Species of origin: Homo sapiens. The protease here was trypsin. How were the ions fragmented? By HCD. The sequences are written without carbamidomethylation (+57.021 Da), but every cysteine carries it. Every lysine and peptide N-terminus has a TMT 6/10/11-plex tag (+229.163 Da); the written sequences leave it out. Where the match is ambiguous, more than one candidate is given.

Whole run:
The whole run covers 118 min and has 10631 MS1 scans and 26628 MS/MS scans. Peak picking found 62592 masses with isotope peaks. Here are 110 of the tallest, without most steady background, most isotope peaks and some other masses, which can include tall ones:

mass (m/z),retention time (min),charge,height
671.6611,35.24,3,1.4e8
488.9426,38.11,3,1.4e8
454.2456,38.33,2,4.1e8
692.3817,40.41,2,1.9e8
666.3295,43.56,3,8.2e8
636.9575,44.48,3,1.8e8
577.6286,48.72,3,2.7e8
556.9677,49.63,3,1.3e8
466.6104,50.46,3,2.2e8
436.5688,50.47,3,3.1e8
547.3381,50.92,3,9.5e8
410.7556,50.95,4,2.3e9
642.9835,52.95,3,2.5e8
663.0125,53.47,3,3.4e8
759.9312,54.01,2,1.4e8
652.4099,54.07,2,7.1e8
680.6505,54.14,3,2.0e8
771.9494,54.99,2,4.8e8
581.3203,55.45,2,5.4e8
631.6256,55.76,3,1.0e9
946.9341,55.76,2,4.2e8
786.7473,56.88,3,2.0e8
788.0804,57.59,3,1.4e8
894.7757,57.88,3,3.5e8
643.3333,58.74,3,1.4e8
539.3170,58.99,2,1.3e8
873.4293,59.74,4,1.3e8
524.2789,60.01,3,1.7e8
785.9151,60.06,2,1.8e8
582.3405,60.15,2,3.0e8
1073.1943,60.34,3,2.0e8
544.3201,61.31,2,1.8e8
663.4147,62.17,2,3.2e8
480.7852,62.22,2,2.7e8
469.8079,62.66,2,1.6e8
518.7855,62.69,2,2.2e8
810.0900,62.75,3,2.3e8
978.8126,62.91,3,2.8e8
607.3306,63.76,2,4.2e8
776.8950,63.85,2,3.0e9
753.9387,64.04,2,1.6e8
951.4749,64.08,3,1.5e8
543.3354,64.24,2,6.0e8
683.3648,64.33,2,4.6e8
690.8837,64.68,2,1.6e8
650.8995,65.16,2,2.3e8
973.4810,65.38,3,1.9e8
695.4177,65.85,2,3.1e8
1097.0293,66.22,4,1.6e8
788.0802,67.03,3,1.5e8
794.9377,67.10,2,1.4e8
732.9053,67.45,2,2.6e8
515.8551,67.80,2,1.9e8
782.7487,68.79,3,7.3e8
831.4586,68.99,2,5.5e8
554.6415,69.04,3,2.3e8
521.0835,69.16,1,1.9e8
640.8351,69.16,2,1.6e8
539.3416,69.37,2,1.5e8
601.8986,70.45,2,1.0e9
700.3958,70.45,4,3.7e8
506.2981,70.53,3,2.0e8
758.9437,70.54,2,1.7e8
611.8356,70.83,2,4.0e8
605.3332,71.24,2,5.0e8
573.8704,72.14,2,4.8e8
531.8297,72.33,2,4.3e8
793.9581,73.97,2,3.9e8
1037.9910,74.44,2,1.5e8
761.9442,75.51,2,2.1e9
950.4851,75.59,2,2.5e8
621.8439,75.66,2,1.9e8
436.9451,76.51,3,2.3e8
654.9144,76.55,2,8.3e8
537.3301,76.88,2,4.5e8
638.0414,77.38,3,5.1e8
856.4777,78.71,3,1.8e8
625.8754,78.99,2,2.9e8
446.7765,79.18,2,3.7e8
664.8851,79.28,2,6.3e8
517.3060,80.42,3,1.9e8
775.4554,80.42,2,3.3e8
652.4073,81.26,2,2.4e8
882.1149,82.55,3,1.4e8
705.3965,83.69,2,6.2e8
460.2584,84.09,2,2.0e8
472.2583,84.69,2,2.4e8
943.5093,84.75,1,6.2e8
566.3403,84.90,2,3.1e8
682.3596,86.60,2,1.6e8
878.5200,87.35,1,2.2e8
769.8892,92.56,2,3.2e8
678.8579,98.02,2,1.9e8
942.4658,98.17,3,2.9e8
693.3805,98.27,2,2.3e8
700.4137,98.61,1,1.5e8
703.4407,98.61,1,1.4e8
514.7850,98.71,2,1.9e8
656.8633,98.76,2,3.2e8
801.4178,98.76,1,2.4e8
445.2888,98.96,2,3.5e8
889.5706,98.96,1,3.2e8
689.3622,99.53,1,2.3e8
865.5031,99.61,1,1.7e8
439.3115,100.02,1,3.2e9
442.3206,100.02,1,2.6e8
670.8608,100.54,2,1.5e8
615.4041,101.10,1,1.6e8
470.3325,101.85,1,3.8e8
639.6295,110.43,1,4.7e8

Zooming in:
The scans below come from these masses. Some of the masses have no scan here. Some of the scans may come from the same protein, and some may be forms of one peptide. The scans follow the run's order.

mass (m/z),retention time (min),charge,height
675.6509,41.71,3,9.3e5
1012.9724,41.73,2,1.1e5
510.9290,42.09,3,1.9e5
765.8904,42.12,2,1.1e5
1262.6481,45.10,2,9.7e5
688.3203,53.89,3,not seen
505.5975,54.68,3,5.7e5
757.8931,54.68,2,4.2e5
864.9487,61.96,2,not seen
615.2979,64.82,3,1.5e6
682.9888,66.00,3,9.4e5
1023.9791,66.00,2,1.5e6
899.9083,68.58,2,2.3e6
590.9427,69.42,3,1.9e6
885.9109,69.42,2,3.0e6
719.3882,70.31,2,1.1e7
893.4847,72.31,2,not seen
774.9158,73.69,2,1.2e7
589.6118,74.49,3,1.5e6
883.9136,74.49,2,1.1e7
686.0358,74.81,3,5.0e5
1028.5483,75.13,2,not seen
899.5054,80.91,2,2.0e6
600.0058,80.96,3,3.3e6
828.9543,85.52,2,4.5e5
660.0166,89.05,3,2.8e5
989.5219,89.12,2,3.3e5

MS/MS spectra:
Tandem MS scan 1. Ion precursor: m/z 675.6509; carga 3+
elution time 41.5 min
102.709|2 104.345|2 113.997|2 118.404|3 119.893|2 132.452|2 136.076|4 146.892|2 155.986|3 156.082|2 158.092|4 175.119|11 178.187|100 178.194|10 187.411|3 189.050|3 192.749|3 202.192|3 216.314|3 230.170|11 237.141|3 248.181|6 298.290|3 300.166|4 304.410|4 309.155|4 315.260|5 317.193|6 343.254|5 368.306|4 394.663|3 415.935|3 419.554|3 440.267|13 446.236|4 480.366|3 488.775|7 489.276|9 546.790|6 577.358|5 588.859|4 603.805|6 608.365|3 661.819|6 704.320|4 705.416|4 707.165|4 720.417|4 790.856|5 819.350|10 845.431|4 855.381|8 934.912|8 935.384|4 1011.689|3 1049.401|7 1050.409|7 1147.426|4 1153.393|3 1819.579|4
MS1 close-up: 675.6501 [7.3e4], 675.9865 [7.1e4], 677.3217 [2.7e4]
Interpreted peaks:
175.119,y1+
317.193,y3+
446.236,y4+
704.320,y6+
819.350,y7+
1049.401,y9+
343.254,b1+
577.358,b3+
705.416,b4+
488.775,b6++
603.805,b8++
158.092,y1-NH3+
300.166,y3-NH3+
315.260,a1+
136.076,imm. Y
230.170,cleaved tag
1050.409,y9+ M+1
First choice: IAYQRN[+0.9840]DDDEEEAAR [good, 90%]
Source protein: Caldesmon (CALD1, Q05682)

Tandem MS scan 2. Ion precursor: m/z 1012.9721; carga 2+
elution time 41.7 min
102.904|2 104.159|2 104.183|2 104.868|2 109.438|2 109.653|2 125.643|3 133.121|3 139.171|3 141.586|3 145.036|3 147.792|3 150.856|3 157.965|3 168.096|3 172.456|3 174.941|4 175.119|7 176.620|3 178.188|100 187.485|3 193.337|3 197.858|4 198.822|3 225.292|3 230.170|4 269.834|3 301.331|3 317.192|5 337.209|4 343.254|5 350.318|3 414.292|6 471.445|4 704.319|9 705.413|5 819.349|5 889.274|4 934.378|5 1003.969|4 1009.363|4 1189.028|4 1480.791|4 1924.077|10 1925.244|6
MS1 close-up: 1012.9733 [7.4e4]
The same neutral mass as scan 1, in a different charge state and at about the same time. Shared peaks include scan 1's b1+, b4+, y1+, y3+, y6+ and y7+.
Interpreted peaks:
175.119,y1+
317.192,y3+
704.319,y6+
819.349,y7+
934.378,y8+
343.254,b1+
414.292,b2+
705.413,b4+
1003.969,precursor-H2O++
230.170,cleaved tag
First choice: IAYQRN[+0.9840]DDDEEEAAR [good, 85%]
Source protein: Caldesmon (CALD1, Q05682)

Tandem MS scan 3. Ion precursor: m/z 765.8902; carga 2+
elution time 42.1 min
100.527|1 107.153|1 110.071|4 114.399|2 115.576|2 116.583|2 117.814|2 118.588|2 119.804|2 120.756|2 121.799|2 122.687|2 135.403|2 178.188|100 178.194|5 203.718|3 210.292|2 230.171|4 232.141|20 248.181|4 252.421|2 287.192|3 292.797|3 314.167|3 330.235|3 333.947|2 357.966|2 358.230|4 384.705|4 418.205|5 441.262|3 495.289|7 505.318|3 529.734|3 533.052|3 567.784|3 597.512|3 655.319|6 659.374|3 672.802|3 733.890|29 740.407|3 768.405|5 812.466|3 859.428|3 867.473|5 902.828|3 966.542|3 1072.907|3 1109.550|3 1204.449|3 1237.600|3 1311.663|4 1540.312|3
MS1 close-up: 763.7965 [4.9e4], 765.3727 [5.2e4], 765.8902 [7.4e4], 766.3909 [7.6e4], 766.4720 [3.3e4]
Interpreted peaks:
232.141,y2+
418.205,y4+
287.192,b1+
358.230,b2+
495.289,b3+
655.319,b4+
768.405,b5+
867.473,b6+
966.542,b7+
812.466,y8-CH4SO+
859.428,y8-NH3+
1109.550,y10-CH4SO+
330.235,a2+
740.407,a5+
733.890,precursor-CH4SO++
110.071,imm. H
230.171,cleaved tag
First choice: GAHCIVVM[+15.9949]ADGR [firm, 99%]
Source protein: Mitochondrial potassium channel ATP-binding subunit (ABCB8, Q9NUT2)

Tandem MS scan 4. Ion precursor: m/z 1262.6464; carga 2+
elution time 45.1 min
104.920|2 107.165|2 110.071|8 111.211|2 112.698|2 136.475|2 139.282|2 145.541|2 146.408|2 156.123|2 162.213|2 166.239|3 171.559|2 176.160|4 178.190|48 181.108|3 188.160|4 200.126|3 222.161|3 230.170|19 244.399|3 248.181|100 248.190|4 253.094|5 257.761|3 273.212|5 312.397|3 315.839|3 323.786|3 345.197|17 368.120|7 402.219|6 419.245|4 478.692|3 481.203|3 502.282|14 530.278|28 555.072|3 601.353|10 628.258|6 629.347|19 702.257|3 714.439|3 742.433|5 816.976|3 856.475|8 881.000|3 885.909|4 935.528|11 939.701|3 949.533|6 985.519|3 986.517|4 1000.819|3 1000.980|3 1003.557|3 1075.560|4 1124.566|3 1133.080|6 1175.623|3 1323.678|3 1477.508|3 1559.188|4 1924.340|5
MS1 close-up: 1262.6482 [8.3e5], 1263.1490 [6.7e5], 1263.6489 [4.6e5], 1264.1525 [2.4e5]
Interpreted peaks: no assignments
First choice: no reliable match

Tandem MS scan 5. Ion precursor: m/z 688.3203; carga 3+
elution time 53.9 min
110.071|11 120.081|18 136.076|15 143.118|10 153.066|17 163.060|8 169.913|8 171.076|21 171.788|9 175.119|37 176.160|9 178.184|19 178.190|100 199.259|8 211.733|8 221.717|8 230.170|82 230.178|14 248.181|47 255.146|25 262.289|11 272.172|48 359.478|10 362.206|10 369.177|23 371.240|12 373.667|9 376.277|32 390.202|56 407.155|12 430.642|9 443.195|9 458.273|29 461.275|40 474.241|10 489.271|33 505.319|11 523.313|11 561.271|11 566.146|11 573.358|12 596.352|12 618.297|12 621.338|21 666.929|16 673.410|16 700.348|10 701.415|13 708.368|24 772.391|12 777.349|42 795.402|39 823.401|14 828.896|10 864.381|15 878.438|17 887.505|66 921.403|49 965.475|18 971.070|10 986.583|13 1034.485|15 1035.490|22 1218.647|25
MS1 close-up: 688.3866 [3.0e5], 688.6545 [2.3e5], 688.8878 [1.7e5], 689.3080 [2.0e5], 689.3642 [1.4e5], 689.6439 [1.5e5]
Interpreted peaks:
175.119,y1+
272.172,y2+
371.240,y3+
458.273,y4+
621.338,y5+
708.368,y6+
795.402,y7+
474.241,b2+
561.271,b3+
777.349,b5+
864.381,b6+
921.403,b7+
1034.485,b8+
255.146,y2-NH3+
878.438,y8-CH4SO+
965.475,y9-CH4SO+
136.076,imm. Y
230.170,cleaved tag
First choice: DESTDSGLSM[+15.9949]SSYSVPR [firm, 99%]
Source protein: Transcriptional coactivator YAP1 (YAP1, P46937)

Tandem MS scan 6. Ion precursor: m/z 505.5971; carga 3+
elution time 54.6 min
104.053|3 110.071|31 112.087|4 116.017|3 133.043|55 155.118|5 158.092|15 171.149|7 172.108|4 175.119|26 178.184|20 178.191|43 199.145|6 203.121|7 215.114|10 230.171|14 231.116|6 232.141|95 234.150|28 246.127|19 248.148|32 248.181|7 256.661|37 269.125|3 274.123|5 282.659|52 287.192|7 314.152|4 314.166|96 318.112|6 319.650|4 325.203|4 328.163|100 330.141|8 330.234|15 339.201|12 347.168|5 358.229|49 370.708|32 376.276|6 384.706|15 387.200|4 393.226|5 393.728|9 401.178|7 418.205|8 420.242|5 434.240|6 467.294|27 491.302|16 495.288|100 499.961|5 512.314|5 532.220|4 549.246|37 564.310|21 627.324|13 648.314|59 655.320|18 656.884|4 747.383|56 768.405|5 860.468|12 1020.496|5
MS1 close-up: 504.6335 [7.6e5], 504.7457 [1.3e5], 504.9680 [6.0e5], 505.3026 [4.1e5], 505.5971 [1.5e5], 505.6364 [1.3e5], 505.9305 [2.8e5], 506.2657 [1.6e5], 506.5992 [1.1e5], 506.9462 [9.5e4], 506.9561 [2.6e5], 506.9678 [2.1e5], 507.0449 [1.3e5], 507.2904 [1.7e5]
Compared with scan 3, this peptide measures about 16.00 Da lighter. The peaks in common include that scan's b1+, b2+, b3+, b4+, b5+, y2+ and y4+.
Interpreted peaks:
175.119,y1+
232.141,y2+
347.168,y3+
418.205,y4+
549.246,y5+
648.314,y6+
747.383,y7+
860.468,y8+
1020.496,y9+
287.192,b1+
358.229,b2+
495.288,b3+
248.148,b3++
655.320,b4+
328.163,b4++
768.405,b5+
384.706,b5++
434.240,b6++
158.092,y1-NH3+
215.114,y2-NH3+
330.141,y3-NH3+
401.178,y4-NH3+
532.220,y5-NH3+
330.234,a2+
467.294,a3+
627.324,a4+
171.149,internal VV-CO
199.145,internal VV
203.121,internal VM-CO
231.116,internal VM
246.127,internal CI-CO
274.123,internal CI
318.112,internal MAD
104.053,imm. M
110.071,imm. H
112.087,imm. R-NH3
133.043,imm. C(cam)
230.171,cleaved tag
First choice: GAHCIVVMADGR [firm, 99%]
Source protein: Mitochondrial potassium channel ATP-binding subunit (ABCB8, Q9NUT2)

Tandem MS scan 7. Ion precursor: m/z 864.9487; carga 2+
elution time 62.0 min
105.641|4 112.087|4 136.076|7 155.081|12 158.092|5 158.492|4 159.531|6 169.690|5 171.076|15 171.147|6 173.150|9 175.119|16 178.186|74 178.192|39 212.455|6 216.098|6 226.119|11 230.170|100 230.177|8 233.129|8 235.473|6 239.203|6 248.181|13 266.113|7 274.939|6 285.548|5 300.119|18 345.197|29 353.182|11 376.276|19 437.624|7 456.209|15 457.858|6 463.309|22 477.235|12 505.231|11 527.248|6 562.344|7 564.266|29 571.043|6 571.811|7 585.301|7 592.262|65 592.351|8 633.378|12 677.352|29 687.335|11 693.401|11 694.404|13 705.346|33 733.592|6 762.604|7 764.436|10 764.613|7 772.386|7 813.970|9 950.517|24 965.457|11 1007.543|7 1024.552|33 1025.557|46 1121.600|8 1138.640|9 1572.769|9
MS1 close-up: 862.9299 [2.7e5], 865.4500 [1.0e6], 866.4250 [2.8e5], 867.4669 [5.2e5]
Interpreted peaks:
376.276,y1+
463.309,y2+
592.351,y3+
693.401,y4+
764.436,y5+
1024.552,y7+
345.197,b1+
505.231,b2+
592.262,b3+
705.346,b4+
965.457,b6+
687.335,b4-H2O+
477.235,a2+
564.266,a3+
677.352,a4+
136.076,imm. Y
230.170,cleaved tag
First choice: DCSLPYATESK [firm, 99%]
Source protein: Fibulin-1 (FBLN1, P23142)

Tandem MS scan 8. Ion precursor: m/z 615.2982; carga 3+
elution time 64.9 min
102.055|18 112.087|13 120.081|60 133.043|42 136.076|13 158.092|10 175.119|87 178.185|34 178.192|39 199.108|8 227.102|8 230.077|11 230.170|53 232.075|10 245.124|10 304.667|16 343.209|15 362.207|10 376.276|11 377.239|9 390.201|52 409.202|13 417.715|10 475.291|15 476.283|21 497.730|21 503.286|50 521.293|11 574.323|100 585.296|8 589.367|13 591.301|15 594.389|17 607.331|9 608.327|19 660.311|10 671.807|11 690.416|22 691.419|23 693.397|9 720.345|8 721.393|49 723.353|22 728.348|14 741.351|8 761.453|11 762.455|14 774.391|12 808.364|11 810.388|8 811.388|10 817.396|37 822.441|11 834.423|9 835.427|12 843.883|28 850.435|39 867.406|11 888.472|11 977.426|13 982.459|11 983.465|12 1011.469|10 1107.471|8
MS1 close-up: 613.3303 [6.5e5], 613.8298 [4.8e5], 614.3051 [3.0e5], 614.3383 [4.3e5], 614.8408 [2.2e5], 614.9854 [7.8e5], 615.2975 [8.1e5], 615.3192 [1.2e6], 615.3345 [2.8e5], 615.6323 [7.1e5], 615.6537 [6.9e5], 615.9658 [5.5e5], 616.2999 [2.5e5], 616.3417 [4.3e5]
Interpreted peaks:
175.119,y1+
608.327,y4+
304.667,y4++
834.423,y6+
417.715,y6++
497.730,y7++
390.201,b1+
503.286,b2+
574.323,b3+
721.393,b4+
850.435,b5+
158.092,y1-NH3+
591.301,y4-NH3+
720.345,y5-NH3+
817.396,y6-NH3+
409.202,y6-NH3++
977.426,y7-NH3+
362.207,a1+
475.291,a2+
693.397,a4+
822.441,a5+
199.108,internal PE-CO
227.102,internal PE
660.311,internal PENYR
102.055,imm. E
112.087,imm. R-NH3
120.081,imm. F
133.043,imm. C(cam)
136.076,imm. Y
230.170,cleaved tag
First choice: CLAFECPENYRR [firm, 99%]
Source protein: Fibulin-1 (FBLN1, P23142)

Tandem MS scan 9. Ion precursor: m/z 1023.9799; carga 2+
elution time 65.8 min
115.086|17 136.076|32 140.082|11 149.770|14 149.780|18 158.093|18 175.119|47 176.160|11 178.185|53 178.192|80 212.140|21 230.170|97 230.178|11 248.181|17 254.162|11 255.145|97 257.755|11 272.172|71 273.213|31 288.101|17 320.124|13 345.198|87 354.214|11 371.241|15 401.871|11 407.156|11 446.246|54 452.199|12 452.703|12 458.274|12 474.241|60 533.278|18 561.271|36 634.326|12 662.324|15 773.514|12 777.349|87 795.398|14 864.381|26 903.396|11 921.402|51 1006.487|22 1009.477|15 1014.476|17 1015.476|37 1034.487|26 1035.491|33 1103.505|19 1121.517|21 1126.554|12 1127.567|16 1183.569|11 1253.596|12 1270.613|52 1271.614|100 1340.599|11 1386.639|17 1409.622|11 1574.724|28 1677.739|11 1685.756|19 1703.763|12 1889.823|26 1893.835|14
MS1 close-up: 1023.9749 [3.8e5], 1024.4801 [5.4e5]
Against scan 5, this peptide measures about 15.99 Da lighter. Shared peaks include that scan's b6+, b7+, b8+, y1+, y2+, y3+, y4+ and y7+.
Interpreted peaks:
175.119,y1+
272.172,y2+
371.241,y3+
458.274,y4+
795.398,y7+
1126.554,y10+
1183.569,y11+
1270.613,y12+
345.198,b1+
474.241,b2+
561.271,b3+
662.324,b4+
777.349,b5+
864.381,b6+
921.402,b7+
1034.487,b8+
1121.517,b9+
158.093,y1-NH3+
254.162,y2-H2O+
255.145,y2-NH3+
354.214,y3-NH3+
1253.596,y12-NH3+
903.396,b7-H2O+
1103.505,b9-H2O+
446.246,a2+
533.278,a3+
634.326,a4+
1006.487,a8+
136.076,imm. Y
230.170,cleaved tag
1035.491,b8+ M+1
First choice: DESTDSGLSMSSYSVPR [firm, 99%]
Source protein: Transcriptional coactivator YAP1 (YAP1, P46937)

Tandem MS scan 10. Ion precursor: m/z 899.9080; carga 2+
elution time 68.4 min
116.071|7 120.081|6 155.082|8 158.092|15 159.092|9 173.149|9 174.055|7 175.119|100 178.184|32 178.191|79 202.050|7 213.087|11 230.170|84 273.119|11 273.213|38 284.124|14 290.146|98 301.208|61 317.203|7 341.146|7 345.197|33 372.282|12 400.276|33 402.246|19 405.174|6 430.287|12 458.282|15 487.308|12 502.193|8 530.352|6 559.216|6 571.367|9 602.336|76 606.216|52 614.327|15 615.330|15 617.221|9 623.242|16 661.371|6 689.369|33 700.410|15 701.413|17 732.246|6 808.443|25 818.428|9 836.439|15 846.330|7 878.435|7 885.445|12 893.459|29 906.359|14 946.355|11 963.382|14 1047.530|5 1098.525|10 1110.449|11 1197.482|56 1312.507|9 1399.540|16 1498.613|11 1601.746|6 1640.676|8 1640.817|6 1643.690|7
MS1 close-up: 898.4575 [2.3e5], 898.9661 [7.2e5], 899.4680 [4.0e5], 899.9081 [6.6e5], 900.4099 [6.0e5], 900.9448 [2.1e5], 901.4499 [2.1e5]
Interpreted peaks:
175.119,y1+
290.146,y2+
405.174,y3+
623.242,y4+
906.359,y7+
963.382,y8+
1110.449,y9+
1197.482,y10+
1312.507,y11+
1399.540,y12+
1498.613,y13+
301.208,b1+
400.276,b2+
487.308,b3+
602.336,b4+
689.369,b5+
836.439,b6+
893.459,b7+
1047.530,b9+
158.092,y1-NH3+
273.119,y2-NH3+
606.216,y4-NH3+
946.355,y8-NH3+
818.428,b6-H2O+
273.213,a1+
372.282,a2+
661.371,a5+
808.443,a6+
155.082,internal GP
284.124,internal PGE
341.146,internal GPGE
502.193,internal PGEW[+31.9898]
617.221,internal PGEW[+31.9898]D
732.246,internal PGEW[+31.9898]DD
120.081,imm. F
159.092,imm. W
230.170,cleaved tag
First choice: AVSDSFGPGEW[+31.9898]DDR [good, 90%]
Source protein: Protein lifeguard 3 (TMBIM1, Q969X1)

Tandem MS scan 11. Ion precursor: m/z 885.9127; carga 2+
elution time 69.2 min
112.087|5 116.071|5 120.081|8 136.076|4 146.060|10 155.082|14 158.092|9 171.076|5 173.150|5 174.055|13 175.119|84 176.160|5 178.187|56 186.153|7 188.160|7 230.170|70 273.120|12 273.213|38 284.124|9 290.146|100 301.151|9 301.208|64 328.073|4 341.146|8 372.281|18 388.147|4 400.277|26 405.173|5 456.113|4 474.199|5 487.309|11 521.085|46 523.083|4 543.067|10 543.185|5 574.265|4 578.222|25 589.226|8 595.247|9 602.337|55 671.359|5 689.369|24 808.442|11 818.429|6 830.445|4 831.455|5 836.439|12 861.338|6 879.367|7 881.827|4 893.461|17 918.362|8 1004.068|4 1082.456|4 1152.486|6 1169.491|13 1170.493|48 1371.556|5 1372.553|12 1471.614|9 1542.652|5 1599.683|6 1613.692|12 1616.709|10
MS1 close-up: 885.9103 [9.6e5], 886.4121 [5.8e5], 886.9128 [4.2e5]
Relative to scan 10, the neutral mass is about 27.99 Da lighter. Recurring here: that scan's b3+, b4+, b5+, b6+, b7+, y1+, y2+ and y3+. Shifted by that mass: that scan's y4+ to 595.247, y9+ to 1082.456, y10+ to 1169.491, y12+ to 1371.556.
Interpreted peaks:
175.119,y1+
290.146,y2+
405.173,y3+
595.247,y4+
1082.456,y9+
1169.491,y10+
1371.556,y12+
301.208,b1+
400.277,b2+
487.309,b3+
602.337,b4+
689.369,b5+
836.439,b6+
893.461,b7+
158.092,y1-NH3+
273.120,y2-NH3+
388.147,y3-NH3+
578.222,y4-NH3+
861.338,y7-NH3+
918.362,y8-NH3+
671.359,b5-H2O+
818.429,b6-H2O+
273.213,a1+
372.281,a2+
808.442,a6+
155.082,internal GP
284.124,internal PGE
341.146,internal GPGE
474.199,internal PGEW[+3.9949]
589.226,internal PGEW[+3.9949]D
112.087,imm. R-NH3
120.081,imm. F
230.170,cleaved tag
First choice: AVSDSFGPGEW[+3.9949]DDR [good, 90%]
Source protein: Protein lifeguard 3 (TMBIM1, Q969X1)

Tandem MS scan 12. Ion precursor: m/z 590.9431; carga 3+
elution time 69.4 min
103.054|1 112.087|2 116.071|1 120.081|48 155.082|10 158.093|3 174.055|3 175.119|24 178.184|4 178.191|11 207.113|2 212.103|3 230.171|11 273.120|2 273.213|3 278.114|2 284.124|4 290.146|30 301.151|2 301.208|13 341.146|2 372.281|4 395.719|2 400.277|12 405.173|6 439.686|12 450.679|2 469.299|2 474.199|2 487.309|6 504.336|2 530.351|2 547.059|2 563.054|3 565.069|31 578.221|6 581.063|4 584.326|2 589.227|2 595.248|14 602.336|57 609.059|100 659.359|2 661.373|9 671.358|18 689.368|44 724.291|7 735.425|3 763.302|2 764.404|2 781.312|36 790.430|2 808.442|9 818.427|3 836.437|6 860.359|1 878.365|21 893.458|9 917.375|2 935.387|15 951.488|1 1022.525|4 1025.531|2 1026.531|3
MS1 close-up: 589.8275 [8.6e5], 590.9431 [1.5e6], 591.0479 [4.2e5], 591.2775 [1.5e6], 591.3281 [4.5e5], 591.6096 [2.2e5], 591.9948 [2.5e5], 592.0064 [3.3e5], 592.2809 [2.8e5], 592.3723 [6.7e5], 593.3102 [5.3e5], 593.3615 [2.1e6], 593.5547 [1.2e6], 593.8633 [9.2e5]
The same neutral mass as scan 11, in a different charge state and at about the same time. The peaks in common include scan 11's b4+, b5+, b6+, b7+, y1+, y2+, y3+ and y4+.
Interpreted peaks:
175.119,y1+
290.146,y2+
405.173,y3+
595.248,y4+
724.291,y5+
781.312,y6+
878.365,y7+
439.686,y7++
935.387,y8+
301.208,b1+
400.277,b2+
487.309,b3+
602.336,b4+
689.368,b5+
836.437,b6+
893.458,b7+
158.093,y1-NH3+
273.120,y2-NH3+
578.221,y4-NH3+
763.302,y6-H2O+
860.359,y7-H2O+
917.375,y8-H2O+
469.299,b3-H2O+
584.326,b4-H2O+
671.358,b5-H2O+
818.427,b6-H2O+
273.213,a1+
372.281,a2+
661.373,a5+
808.442,a6+
155.082,internal GP
212.103,internal GPG
284.124,internal PGE
341.146,internal GPGE
474.199,internal PGEW[+3.9949]
589.227,internal PGEW[+3.9949]D
112.087,imm. R-NH3
120.081,imm. F
230.171,cleaved tag
First choice: AVSDSFGPGEW[+3.9949]DDR [good, 90%]
Source protein: Protein lifeguard 3 (TMBIM1, Q969X1)

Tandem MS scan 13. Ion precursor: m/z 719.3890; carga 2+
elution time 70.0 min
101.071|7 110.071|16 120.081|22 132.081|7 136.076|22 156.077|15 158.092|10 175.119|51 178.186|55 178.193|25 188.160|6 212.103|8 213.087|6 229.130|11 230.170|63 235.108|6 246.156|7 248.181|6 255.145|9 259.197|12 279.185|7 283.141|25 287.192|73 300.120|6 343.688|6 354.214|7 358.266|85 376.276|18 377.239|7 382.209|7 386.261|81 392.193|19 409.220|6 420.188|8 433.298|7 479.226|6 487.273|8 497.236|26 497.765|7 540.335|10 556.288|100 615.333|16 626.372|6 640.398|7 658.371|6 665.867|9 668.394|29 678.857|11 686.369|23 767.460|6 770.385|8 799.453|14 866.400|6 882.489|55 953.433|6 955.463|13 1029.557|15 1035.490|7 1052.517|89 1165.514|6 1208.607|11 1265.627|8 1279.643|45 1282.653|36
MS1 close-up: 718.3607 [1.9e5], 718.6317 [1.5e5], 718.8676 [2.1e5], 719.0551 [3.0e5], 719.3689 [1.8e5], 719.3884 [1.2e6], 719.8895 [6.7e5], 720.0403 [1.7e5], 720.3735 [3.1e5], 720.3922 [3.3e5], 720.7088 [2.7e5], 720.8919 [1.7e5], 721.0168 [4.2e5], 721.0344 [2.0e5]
Interpreted peaks:
175.119,y1+
246.156,y2+
409.220,y3+
556.288,y4+
770.385,y6+
955.463,y8+
1052.517,y9+
287.192,b1+
386.261,b2+
540.335,b4+
668.394,b5+
767.460,b6+
882.489,b7+
1029.557,b8+
158.092,y1-NH3+
229.130,y2-NH3+
392.193,y3-NH3+
1035.490,y9-NH3+
259.197,a1+
358.266,a2+
640.398,a5+
235.108,internal YA
283.141,internal PGQ
382.209,internal VPGQ
497.236,internal PGQVD
101.071,imm. Q
120.081,imm. F
136.076,imm. Y
230.170,cleaved tag
First choice: GVPGQVDFYAR [firm, 99%]
Source protein: [Pyruvate dehydrogenase (acetyl-transferring)] kinase isozyme 1, mitochondrial (PDK1, Q15118)

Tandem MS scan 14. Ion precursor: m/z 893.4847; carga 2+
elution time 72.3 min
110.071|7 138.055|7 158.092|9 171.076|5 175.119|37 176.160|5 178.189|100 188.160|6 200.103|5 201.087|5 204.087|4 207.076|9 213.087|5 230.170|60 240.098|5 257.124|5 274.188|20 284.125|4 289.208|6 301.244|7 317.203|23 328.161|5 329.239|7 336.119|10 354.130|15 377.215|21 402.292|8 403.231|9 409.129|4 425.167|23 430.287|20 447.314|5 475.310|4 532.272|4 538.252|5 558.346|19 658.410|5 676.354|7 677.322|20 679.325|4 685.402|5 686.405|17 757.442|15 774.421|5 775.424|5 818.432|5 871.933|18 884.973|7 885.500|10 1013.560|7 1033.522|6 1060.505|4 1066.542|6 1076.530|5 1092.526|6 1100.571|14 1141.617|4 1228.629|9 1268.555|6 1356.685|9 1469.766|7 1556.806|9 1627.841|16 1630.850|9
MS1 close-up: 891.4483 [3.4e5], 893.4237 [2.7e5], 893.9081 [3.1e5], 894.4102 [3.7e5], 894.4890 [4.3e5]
Interpreted peaks:
175.119,y1+
274.188,y2+
403.231,y3+
532.272,y4+
1100.571,y9+
1228.629,y10+
1356.685,y11+
1469.766,y12+
317.203,b1+
430.287,b2+
558.346,b3+
686.405,b4+
757.442,b5+
885.500,b6+
1013.560,b7+
1141.617,b8+
158.092,y1-NH3+
289.208,a1+
402.292,a2+
658.410,a4+
884.973,precursor-NH3++
328.161,internal QQA
230.170,cleaved tag
First choice: SLQQAQQQLEEVR [firm, 99%]
Source protein: Differentially expressed in FDCP 6 homolog (DEF6, Q9H4E7)

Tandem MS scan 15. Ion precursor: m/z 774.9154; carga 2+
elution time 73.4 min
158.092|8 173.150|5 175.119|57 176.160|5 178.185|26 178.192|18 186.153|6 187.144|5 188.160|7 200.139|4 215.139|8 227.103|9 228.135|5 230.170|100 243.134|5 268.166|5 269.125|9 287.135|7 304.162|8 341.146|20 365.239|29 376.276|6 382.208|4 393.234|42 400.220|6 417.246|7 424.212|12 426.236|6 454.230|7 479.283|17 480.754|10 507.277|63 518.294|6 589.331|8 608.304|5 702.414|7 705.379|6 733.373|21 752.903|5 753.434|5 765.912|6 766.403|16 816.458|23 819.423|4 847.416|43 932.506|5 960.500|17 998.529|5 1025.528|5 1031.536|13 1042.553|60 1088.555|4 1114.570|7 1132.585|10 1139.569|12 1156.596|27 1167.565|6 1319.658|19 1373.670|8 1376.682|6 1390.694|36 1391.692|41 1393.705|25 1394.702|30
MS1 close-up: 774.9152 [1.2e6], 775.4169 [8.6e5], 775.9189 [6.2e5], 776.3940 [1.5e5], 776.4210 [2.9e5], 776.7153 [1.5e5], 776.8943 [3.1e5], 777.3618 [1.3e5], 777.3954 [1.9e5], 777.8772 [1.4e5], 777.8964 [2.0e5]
Interpreted peaks:
175.119,y1+
304.162,y2+
417.246,y3+
518.294,y4+
589.331,y5+
702.414,y6+
816.458,y7+
1042.553,y9+
1156.596,y10+
393.234,b1+
507.277,b2+
733.373,b4+
847.416,b5+
960.500,b6+
1031.536,b7+
1132.585,b8+
158.092,y1-NH3+
287.135,y2-NH3+
400.220,y3-NH3+
1025.528,y9-NH3+
1139.569,y10-NH3+
1114.570,b8-H2O+
365.239,a1+
479.283,a2+
705.379,a4+
819.423,a5+
932.506,a6+
765.912,precursor-H2O++
766.403,precursor-NH3++
187.144,internal TL-CO
200.139,internal NL-CO
215.139,internal TL
227.103,internal PE
228.135,internal NL
243.134,internal LE
341.146,internal NPE
454.230,internal PENL
230.170,cleaved tag
First choice: YNPENLATLER [firm, 99%]
Source protein: Eukaryotic translation initiation factor 3 subunit K (EIF3K, Q9UBQ5)

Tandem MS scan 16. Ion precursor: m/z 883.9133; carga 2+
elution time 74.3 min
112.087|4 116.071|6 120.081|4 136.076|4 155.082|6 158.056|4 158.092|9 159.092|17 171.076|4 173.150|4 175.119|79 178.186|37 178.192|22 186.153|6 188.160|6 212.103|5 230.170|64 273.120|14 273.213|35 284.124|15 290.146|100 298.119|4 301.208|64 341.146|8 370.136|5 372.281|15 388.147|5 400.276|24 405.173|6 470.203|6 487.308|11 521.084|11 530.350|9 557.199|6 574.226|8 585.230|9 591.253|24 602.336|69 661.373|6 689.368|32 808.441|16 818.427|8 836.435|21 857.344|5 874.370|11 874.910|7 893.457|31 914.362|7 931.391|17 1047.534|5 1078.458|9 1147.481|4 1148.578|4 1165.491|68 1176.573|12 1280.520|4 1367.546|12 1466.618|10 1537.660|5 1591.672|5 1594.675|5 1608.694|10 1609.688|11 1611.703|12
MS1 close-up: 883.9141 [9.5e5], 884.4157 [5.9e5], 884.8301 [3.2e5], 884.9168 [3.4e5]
Relative to scan 12, the neutral mass is about 4.00 Da lighter. Shared peaks include that scan's b3+, b4+, b5+, b6+, b7+, y1+, y2+ and y3+. Moved by the same mass: that scan's y4+ to 591.253, y7+ to 874.370, y8+ to 931.391.
Interpreted peaks:
175.119,y1+
290.146,y2+
405.173,y3+
591.253,y4+
874.370,y7+
931.391,y8+
1078.458,y9+
1165.491,y10+
1280.520,y11+
1367.546,y12+
1466.618,y13+
301.208,b1+
400.276,b2+
487.308,b3+
602.336,b4+
689.368,b5+
836.435,b6+
893.457,b7+
1047.534,b9+
1176.573,b10+
158.092,y1-NH3+
273.120,y2-NH3+
388.147,y3-NH3+
574.226,y4-NH3+
857.344,y7-NH3+
914.362,y8-NH3+
1147.481,y10-H2O+
818.427,b6-H2O+
273.213,a1+
372.281,a2+
661.373,a5+
808.441,a6+
1148.578,a10+
874.910,precursor-H2O++
155.082,internal GP
212.103,internal GPG
284.124,internal PGE
341.146,internal GPGE
470.203,internal PGEW
585.230,internal PGEWD
112.087,imm. R-NH3
120.081,imm. F
159.092,imm. W
230.170,cleaved tag
First choice: AVSDSFGPGEWDDR [firm, 99%]
Source protein: Protein lifeguard 3 (TMBIM1, Q969X1)

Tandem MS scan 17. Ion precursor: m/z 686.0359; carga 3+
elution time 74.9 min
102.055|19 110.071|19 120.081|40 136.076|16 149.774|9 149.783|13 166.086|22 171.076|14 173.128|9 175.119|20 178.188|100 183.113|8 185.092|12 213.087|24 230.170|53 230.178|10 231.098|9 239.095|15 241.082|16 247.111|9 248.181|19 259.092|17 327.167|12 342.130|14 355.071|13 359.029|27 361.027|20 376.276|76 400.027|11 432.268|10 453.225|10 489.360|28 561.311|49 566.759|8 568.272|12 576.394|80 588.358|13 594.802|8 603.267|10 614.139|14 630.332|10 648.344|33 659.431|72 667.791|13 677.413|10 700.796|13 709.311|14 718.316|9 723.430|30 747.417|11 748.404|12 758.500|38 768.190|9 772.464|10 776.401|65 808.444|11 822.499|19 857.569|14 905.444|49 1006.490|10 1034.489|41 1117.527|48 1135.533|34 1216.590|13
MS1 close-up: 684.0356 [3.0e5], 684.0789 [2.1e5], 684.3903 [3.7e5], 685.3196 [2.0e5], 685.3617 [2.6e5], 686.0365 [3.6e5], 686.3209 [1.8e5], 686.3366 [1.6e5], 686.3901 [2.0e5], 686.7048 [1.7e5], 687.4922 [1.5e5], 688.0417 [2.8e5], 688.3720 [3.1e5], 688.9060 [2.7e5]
Interpreted peaks:
376.276,y1+
489.360,y2+
576.394,y3+
723.430,y4+
822.499,y5+
748.404,y11++
432.268,b2+
561.311,b3+
648.344,b4+
776.401,b5+
905.444,b6+
1034.489,b7+
1135.533,b8+
659.431,y4-CH4SO+
758.500,y5-CH4SO+
857.569,y6-CH4SO+
630.332,b4-H2O+
1117.527,b8-H2O+
1216.590,b9-H2O+
1006.490,a7+
213.087,internal TE-H2O
231.098,internal TE
241.082,internal EE-H2O
247.111,internal VM[+15.9949]
259.092,internal EE
102.055,imm. E
230.170,cleaved tag
First choice: TTESQEETVVM[+15.9949]SLK [firm, 99%]
Source protein: Caldesmon (CALD1, Q05682)

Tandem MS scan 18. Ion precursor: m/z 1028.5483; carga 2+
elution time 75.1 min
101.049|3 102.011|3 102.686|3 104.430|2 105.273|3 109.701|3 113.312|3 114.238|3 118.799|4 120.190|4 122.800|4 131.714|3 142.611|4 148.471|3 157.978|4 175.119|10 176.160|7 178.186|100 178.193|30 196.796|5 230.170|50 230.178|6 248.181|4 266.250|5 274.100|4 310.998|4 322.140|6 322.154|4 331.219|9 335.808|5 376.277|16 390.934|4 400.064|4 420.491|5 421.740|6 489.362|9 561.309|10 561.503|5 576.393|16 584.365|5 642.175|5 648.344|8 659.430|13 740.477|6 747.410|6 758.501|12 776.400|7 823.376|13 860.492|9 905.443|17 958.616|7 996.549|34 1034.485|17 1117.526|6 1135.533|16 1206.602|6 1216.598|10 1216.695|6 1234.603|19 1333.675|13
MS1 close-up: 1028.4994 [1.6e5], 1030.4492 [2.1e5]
Same neutral mass as scan 17, in a different charge state and at about the same time. Shared peaks include scan 17's b4+, b5+, b6+, b7+, b8+, y1+, y2+ and y3+.
Interpreted peaks:
376.277,y1+
489.362,y2+
576.393,y3+
331.219,b1+
561.309,b3+
648.344,b4+
776.400,b5+
905.443,b6+
1034.485,b7+
1135.533,b8+
1234.603,b9+
1333.675,b10+
659.430,y4-CH4SO+
758.501,y5-CH4SO+
958.616,y7-CH4SO+
1216.695,y9-CH4SO+
1117.526,b8-H2O+
1216.598,b9-H2O+
1206.602,a9+
996.549,precursor-CH4SO++
230.170,cleaved tag
First choice: TTESQEETVVM[+15.9949]SLK [firm, 99%]
Source protein: Caldesmon (CALD1, Q05682)

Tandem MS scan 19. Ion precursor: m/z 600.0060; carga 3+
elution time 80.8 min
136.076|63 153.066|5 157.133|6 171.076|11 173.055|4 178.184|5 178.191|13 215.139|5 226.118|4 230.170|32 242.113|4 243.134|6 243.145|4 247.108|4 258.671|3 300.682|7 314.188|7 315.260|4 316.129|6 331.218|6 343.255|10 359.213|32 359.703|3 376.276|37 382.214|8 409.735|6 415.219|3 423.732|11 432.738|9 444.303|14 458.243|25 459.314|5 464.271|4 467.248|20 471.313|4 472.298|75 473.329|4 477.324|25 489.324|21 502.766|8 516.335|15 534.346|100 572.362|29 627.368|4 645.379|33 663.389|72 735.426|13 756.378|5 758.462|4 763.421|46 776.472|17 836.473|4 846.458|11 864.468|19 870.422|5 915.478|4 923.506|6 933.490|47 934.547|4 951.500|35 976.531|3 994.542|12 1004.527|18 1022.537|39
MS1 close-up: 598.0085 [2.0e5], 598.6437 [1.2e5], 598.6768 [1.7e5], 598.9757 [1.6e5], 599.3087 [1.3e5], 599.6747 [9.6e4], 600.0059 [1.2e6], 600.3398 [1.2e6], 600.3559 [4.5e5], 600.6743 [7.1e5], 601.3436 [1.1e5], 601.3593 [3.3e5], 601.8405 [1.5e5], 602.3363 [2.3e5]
Interpreted peaks:
376.276,y1+
477.324,y2+
534.346,y3+
663.389,y4+
776.472,y5+
934.547,y7+
343.255,b1+
472.298,b2+
763.421,b4+
864.468,b5+
951.500,b6+
1022.537,b7+
459.314,y2-H2O+
516.335,y3-H2O+
258.671,y3-H2O++
645.379,y4-H2O+
758.462,y5-H2O+
846.458,b5-H2O+
933.490,b6-H2O+
1004.527,b7-H2O+
315.260,a1+
444.303,a2+
572.362,a3+
735.426,a4+
836.473,a5+
923.506,a6+
994.542,a7+
215.139,internal IE-CO
243.134,internal IE
136.076,imm. Y
230.170,cleaved tag
First choice: LEQYTSAIEGTK [firm, 99%]
Source protein: Caldesmon (CALD1, Q05682)

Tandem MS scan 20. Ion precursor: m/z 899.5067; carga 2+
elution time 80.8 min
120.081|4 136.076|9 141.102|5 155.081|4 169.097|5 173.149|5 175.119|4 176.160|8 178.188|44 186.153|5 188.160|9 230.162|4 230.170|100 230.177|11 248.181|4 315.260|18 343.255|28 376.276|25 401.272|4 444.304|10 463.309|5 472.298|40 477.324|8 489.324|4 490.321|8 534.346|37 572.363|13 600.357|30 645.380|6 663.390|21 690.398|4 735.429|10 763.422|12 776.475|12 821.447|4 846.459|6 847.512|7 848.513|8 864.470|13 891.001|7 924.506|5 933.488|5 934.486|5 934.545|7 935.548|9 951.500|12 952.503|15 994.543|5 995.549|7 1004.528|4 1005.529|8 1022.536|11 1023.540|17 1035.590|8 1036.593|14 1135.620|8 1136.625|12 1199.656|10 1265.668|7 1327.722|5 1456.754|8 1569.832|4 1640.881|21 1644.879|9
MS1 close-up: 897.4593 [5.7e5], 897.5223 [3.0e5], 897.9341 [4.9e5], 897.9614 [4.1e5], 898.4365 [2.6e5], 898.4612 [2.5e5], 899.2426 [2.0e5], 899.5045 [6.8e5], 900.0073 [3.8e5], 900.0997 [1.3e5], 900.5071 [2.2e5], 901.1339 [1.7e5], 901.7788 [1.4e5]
The same neutral mass as scan 19, in a different charge state and at about the same time. The peaks in common include scan 19's b6+, b7+, y1+, y2+, y3+, y4+, y5+ and y7+.
Interpreted peaks:
376.276,y1+
477.324,y2+
534.346,y3+
663.390,y4+
776.475,y5+
847.512,y6+
934.545,y7+
1035.590,y8+
343.255,b1+
472.298,b2+
600.357,b3+
763.422,b4+
864.470,b5+
951.500,b6+
1022.536,b7+
1135.620,b8+
645.380,y4-H2O+
846.459,b5-H2O+
933.488,b6-H2O+
1004.528,b7-H2O+
315.260,a1+
444.304,a2+
572.363,a3+
735.429,a4+
994.543,a7+
891.001,precursor-NH3++
136.076,imm. Y
230.170,cleaved tag
934.486,b6-H2O+ M+1
First choice: LEQYTSAIEGTK [firm, 99%]
Source protein: Caldesmon (CALD1, Q05682)

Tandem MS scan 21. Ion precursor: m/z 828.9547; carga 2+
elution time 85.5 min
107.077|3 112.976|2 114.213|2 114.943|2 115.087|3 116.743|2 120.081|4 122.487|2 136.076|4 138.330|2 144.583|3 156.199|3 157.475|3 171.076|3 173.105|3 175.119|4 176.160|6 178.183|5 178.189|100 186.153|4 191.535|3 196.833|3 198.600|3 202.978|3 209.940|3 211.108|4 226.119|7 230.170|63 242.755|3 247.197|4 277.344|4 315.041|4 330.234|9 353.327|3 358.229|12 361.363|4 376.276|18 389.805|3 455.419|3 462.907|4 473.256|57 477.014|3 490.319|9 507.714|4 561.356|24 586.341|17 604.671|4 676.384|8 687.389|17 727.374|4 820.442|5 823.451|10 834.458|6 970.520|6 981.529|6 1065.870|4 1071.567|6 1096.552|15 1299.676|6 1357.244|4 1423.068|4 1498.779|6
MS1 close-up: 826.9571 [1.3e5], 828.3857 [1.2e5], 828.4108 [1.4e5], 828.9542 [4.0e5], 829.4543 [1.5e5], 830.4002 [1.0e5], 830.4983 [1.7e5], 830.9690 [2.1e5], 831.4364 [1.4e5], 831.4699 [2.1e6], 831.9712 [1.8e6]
Interpreted peaks:
376.276,y1+
490.319,y2+
561.356,y3+
676.384,y4+
823.451,y5+
970.520,y6+
1071.567,y7+
1299.676,y9+
358.229,b1+
473.256,b2+
586.341,b3+
687.389,b4+
834.458,b5+
981.529,b6+
1096.552,b7+
330.234,a1+
820.442,precursor-NH3++
120.081,imm. F
230.170,cleaved tag
First choice: QDITFFDANK [firm, 99%]
Source protein: Mitochondrial potassium channel ATP-binding subunit (ABCB8, Q9NUT2)

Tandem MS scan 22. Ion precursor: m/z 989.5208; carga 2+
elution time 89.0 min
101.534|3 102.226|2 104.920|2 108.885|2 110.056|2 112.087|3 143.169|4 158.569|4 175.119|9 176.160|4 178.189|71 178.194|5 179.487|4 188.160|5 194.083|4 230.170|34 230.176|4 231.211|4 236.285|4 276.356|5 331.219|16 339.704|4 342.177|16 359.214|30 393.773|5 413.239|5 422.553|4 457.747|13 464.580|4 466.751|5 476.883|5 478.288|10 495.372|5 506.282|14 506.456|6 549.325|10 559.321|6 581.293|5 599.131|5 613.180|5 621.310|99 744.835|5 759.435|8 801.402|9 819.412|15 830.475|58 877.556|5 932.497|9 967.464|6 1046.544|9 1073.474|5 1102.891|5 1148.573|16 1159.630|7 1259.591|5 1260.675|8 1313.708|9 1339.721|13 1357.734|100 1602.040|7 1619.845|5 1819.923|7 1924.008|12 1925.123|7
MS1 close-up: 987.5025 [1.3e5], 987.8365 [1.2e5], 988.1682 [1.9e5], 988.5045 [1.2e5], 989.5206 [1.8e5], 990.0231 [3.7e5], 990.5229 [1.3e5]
Interpreted peaks:
175.119,y1+
559.321,y5+
759.435,y7+
830.475,y8+
1046.544,y10+
1159.630,y11+
1260.675,y12+
1357.734,y13+
359.214,b1+
506.282,b2+
621.310,b3+
819.412,b5+
932.497,b6+
1148.573,b8+
1619.845,b13+
342.177,y3-NH3+
1339.721,y13-H2O+
801.402,b5-H2O+
331.219,a1+
478.288,a2+
413.239,internal PTIT
112.087,imm. R-NH3
230.170,cleaved tag
First choice: EFDPTITDASLSLPSR [firm, 99%]
Source protein: Caldesmon (CALD1, Q05682)

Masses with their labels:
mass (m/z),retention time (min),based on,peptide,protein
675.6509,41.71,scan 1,IAYQRN[+0.9840]DDDEEEAAR,CALD1
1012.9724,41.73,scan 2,IAYQRN[+0.9840]DDDEEEAAR,CALD1
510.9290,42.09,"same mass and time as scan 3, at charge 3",GAHCIVVM[+15.9949]ADGR,ABCB8
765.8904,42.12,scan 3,GAHCIVVM[+15.9949]ADGR,ABCB8
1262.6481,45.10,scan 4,unknown,-
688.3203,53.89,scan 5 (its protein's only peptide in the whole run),DESTDSGLSM[+15.9949]SSYSVPR,YAP1 (rests on one peptide)
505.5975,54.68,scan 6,GAHCIVVMADGR,ABCB8
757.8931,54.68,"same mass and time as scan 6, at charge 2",GAHCIVVMADGR,ABCB8
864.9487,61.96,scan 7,DCSLPYATESK,FBLN1
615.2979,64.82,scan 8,CLAFECPENYRR,FBLN1
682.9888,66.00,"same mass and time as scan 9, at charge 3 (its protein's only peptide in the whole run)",DESTDSGLSMSSYSVPR,YAP1 (rests on one peptide)
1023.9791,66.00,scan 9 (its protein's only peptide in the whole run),DESTDSGLSMSSYSVPR,YAP1 (rests on one peptide)
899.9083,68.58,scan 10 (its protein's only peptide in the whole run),AVSDSFGPGEW[+31.9898]DDR,TMBIM1 (rests on one peptide)
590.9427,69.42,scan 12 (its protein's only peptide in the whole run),AVSDSFGPGEW[+3.9949]DDR,TMBIM1 (rests on one peptide)
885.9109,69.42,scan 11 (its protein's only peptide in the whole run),AVSDSFGPGEW[+3.9949]DDR,TMBIM1 (rests on one peptide)
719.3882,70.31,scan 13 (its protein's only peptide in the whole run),GVPGQVDFYAR,PDK1 (rests on one peptide)
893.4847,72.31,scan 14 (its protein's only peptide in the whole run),SLQQAQQQLEEVR,DEF6 (rests on one peptide)
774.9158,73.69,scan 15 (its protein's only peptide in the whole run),YNPENLATLER,EIF3K (rests on one peptide)
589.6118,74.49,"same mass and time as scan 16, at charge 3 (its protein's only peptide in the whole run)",AVSDSFGPGEWDDR,TMBIM1 (rests on one peptide)
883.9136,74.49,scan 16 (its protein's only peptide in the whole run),AVSDSFGPGEWDDR,TMBIM1 (rests on one peptide)
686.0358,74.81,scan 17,TTESQEETVVM[+15.9949]SLK,CALD1
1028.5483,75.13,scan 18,TTESQEETVVM[+15.9949]SLK,CALD1
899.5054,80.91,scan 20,LEQYTSAIEGTK,CALD1
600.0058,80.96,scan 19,LEQYTSAIEGTK,CALD1
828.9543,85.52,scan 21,QDITFFDANK,ABCB8
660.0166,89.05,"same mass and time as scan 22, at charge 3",EFDPTITDASLSLPSR,CALD1
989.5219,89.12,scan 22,EFDPTITDASLSLPSR,CALD1

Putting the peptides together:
- Scans 1, 2, 17, 18, 19, 20 and 22: 4 peptides of Caldesmon (CALD1, Q05682). These scans cover residues 25-39, 120-135, 216-229 and 679-690 of its 793 residues.
- Scans 3, 6 and 21: 2 peptides of Mitochondrial potassium channel ATP-binding subunit (ABCB8, Q9NUT2). These scans cover residues 238-247 and 675-686 of its 735 residues.
- Scans 7 and 8: 2 peptides of Fibulin-1 (FBLN1, P23142). These scans cover residues 49-59 and 551-562 of its 703 residues.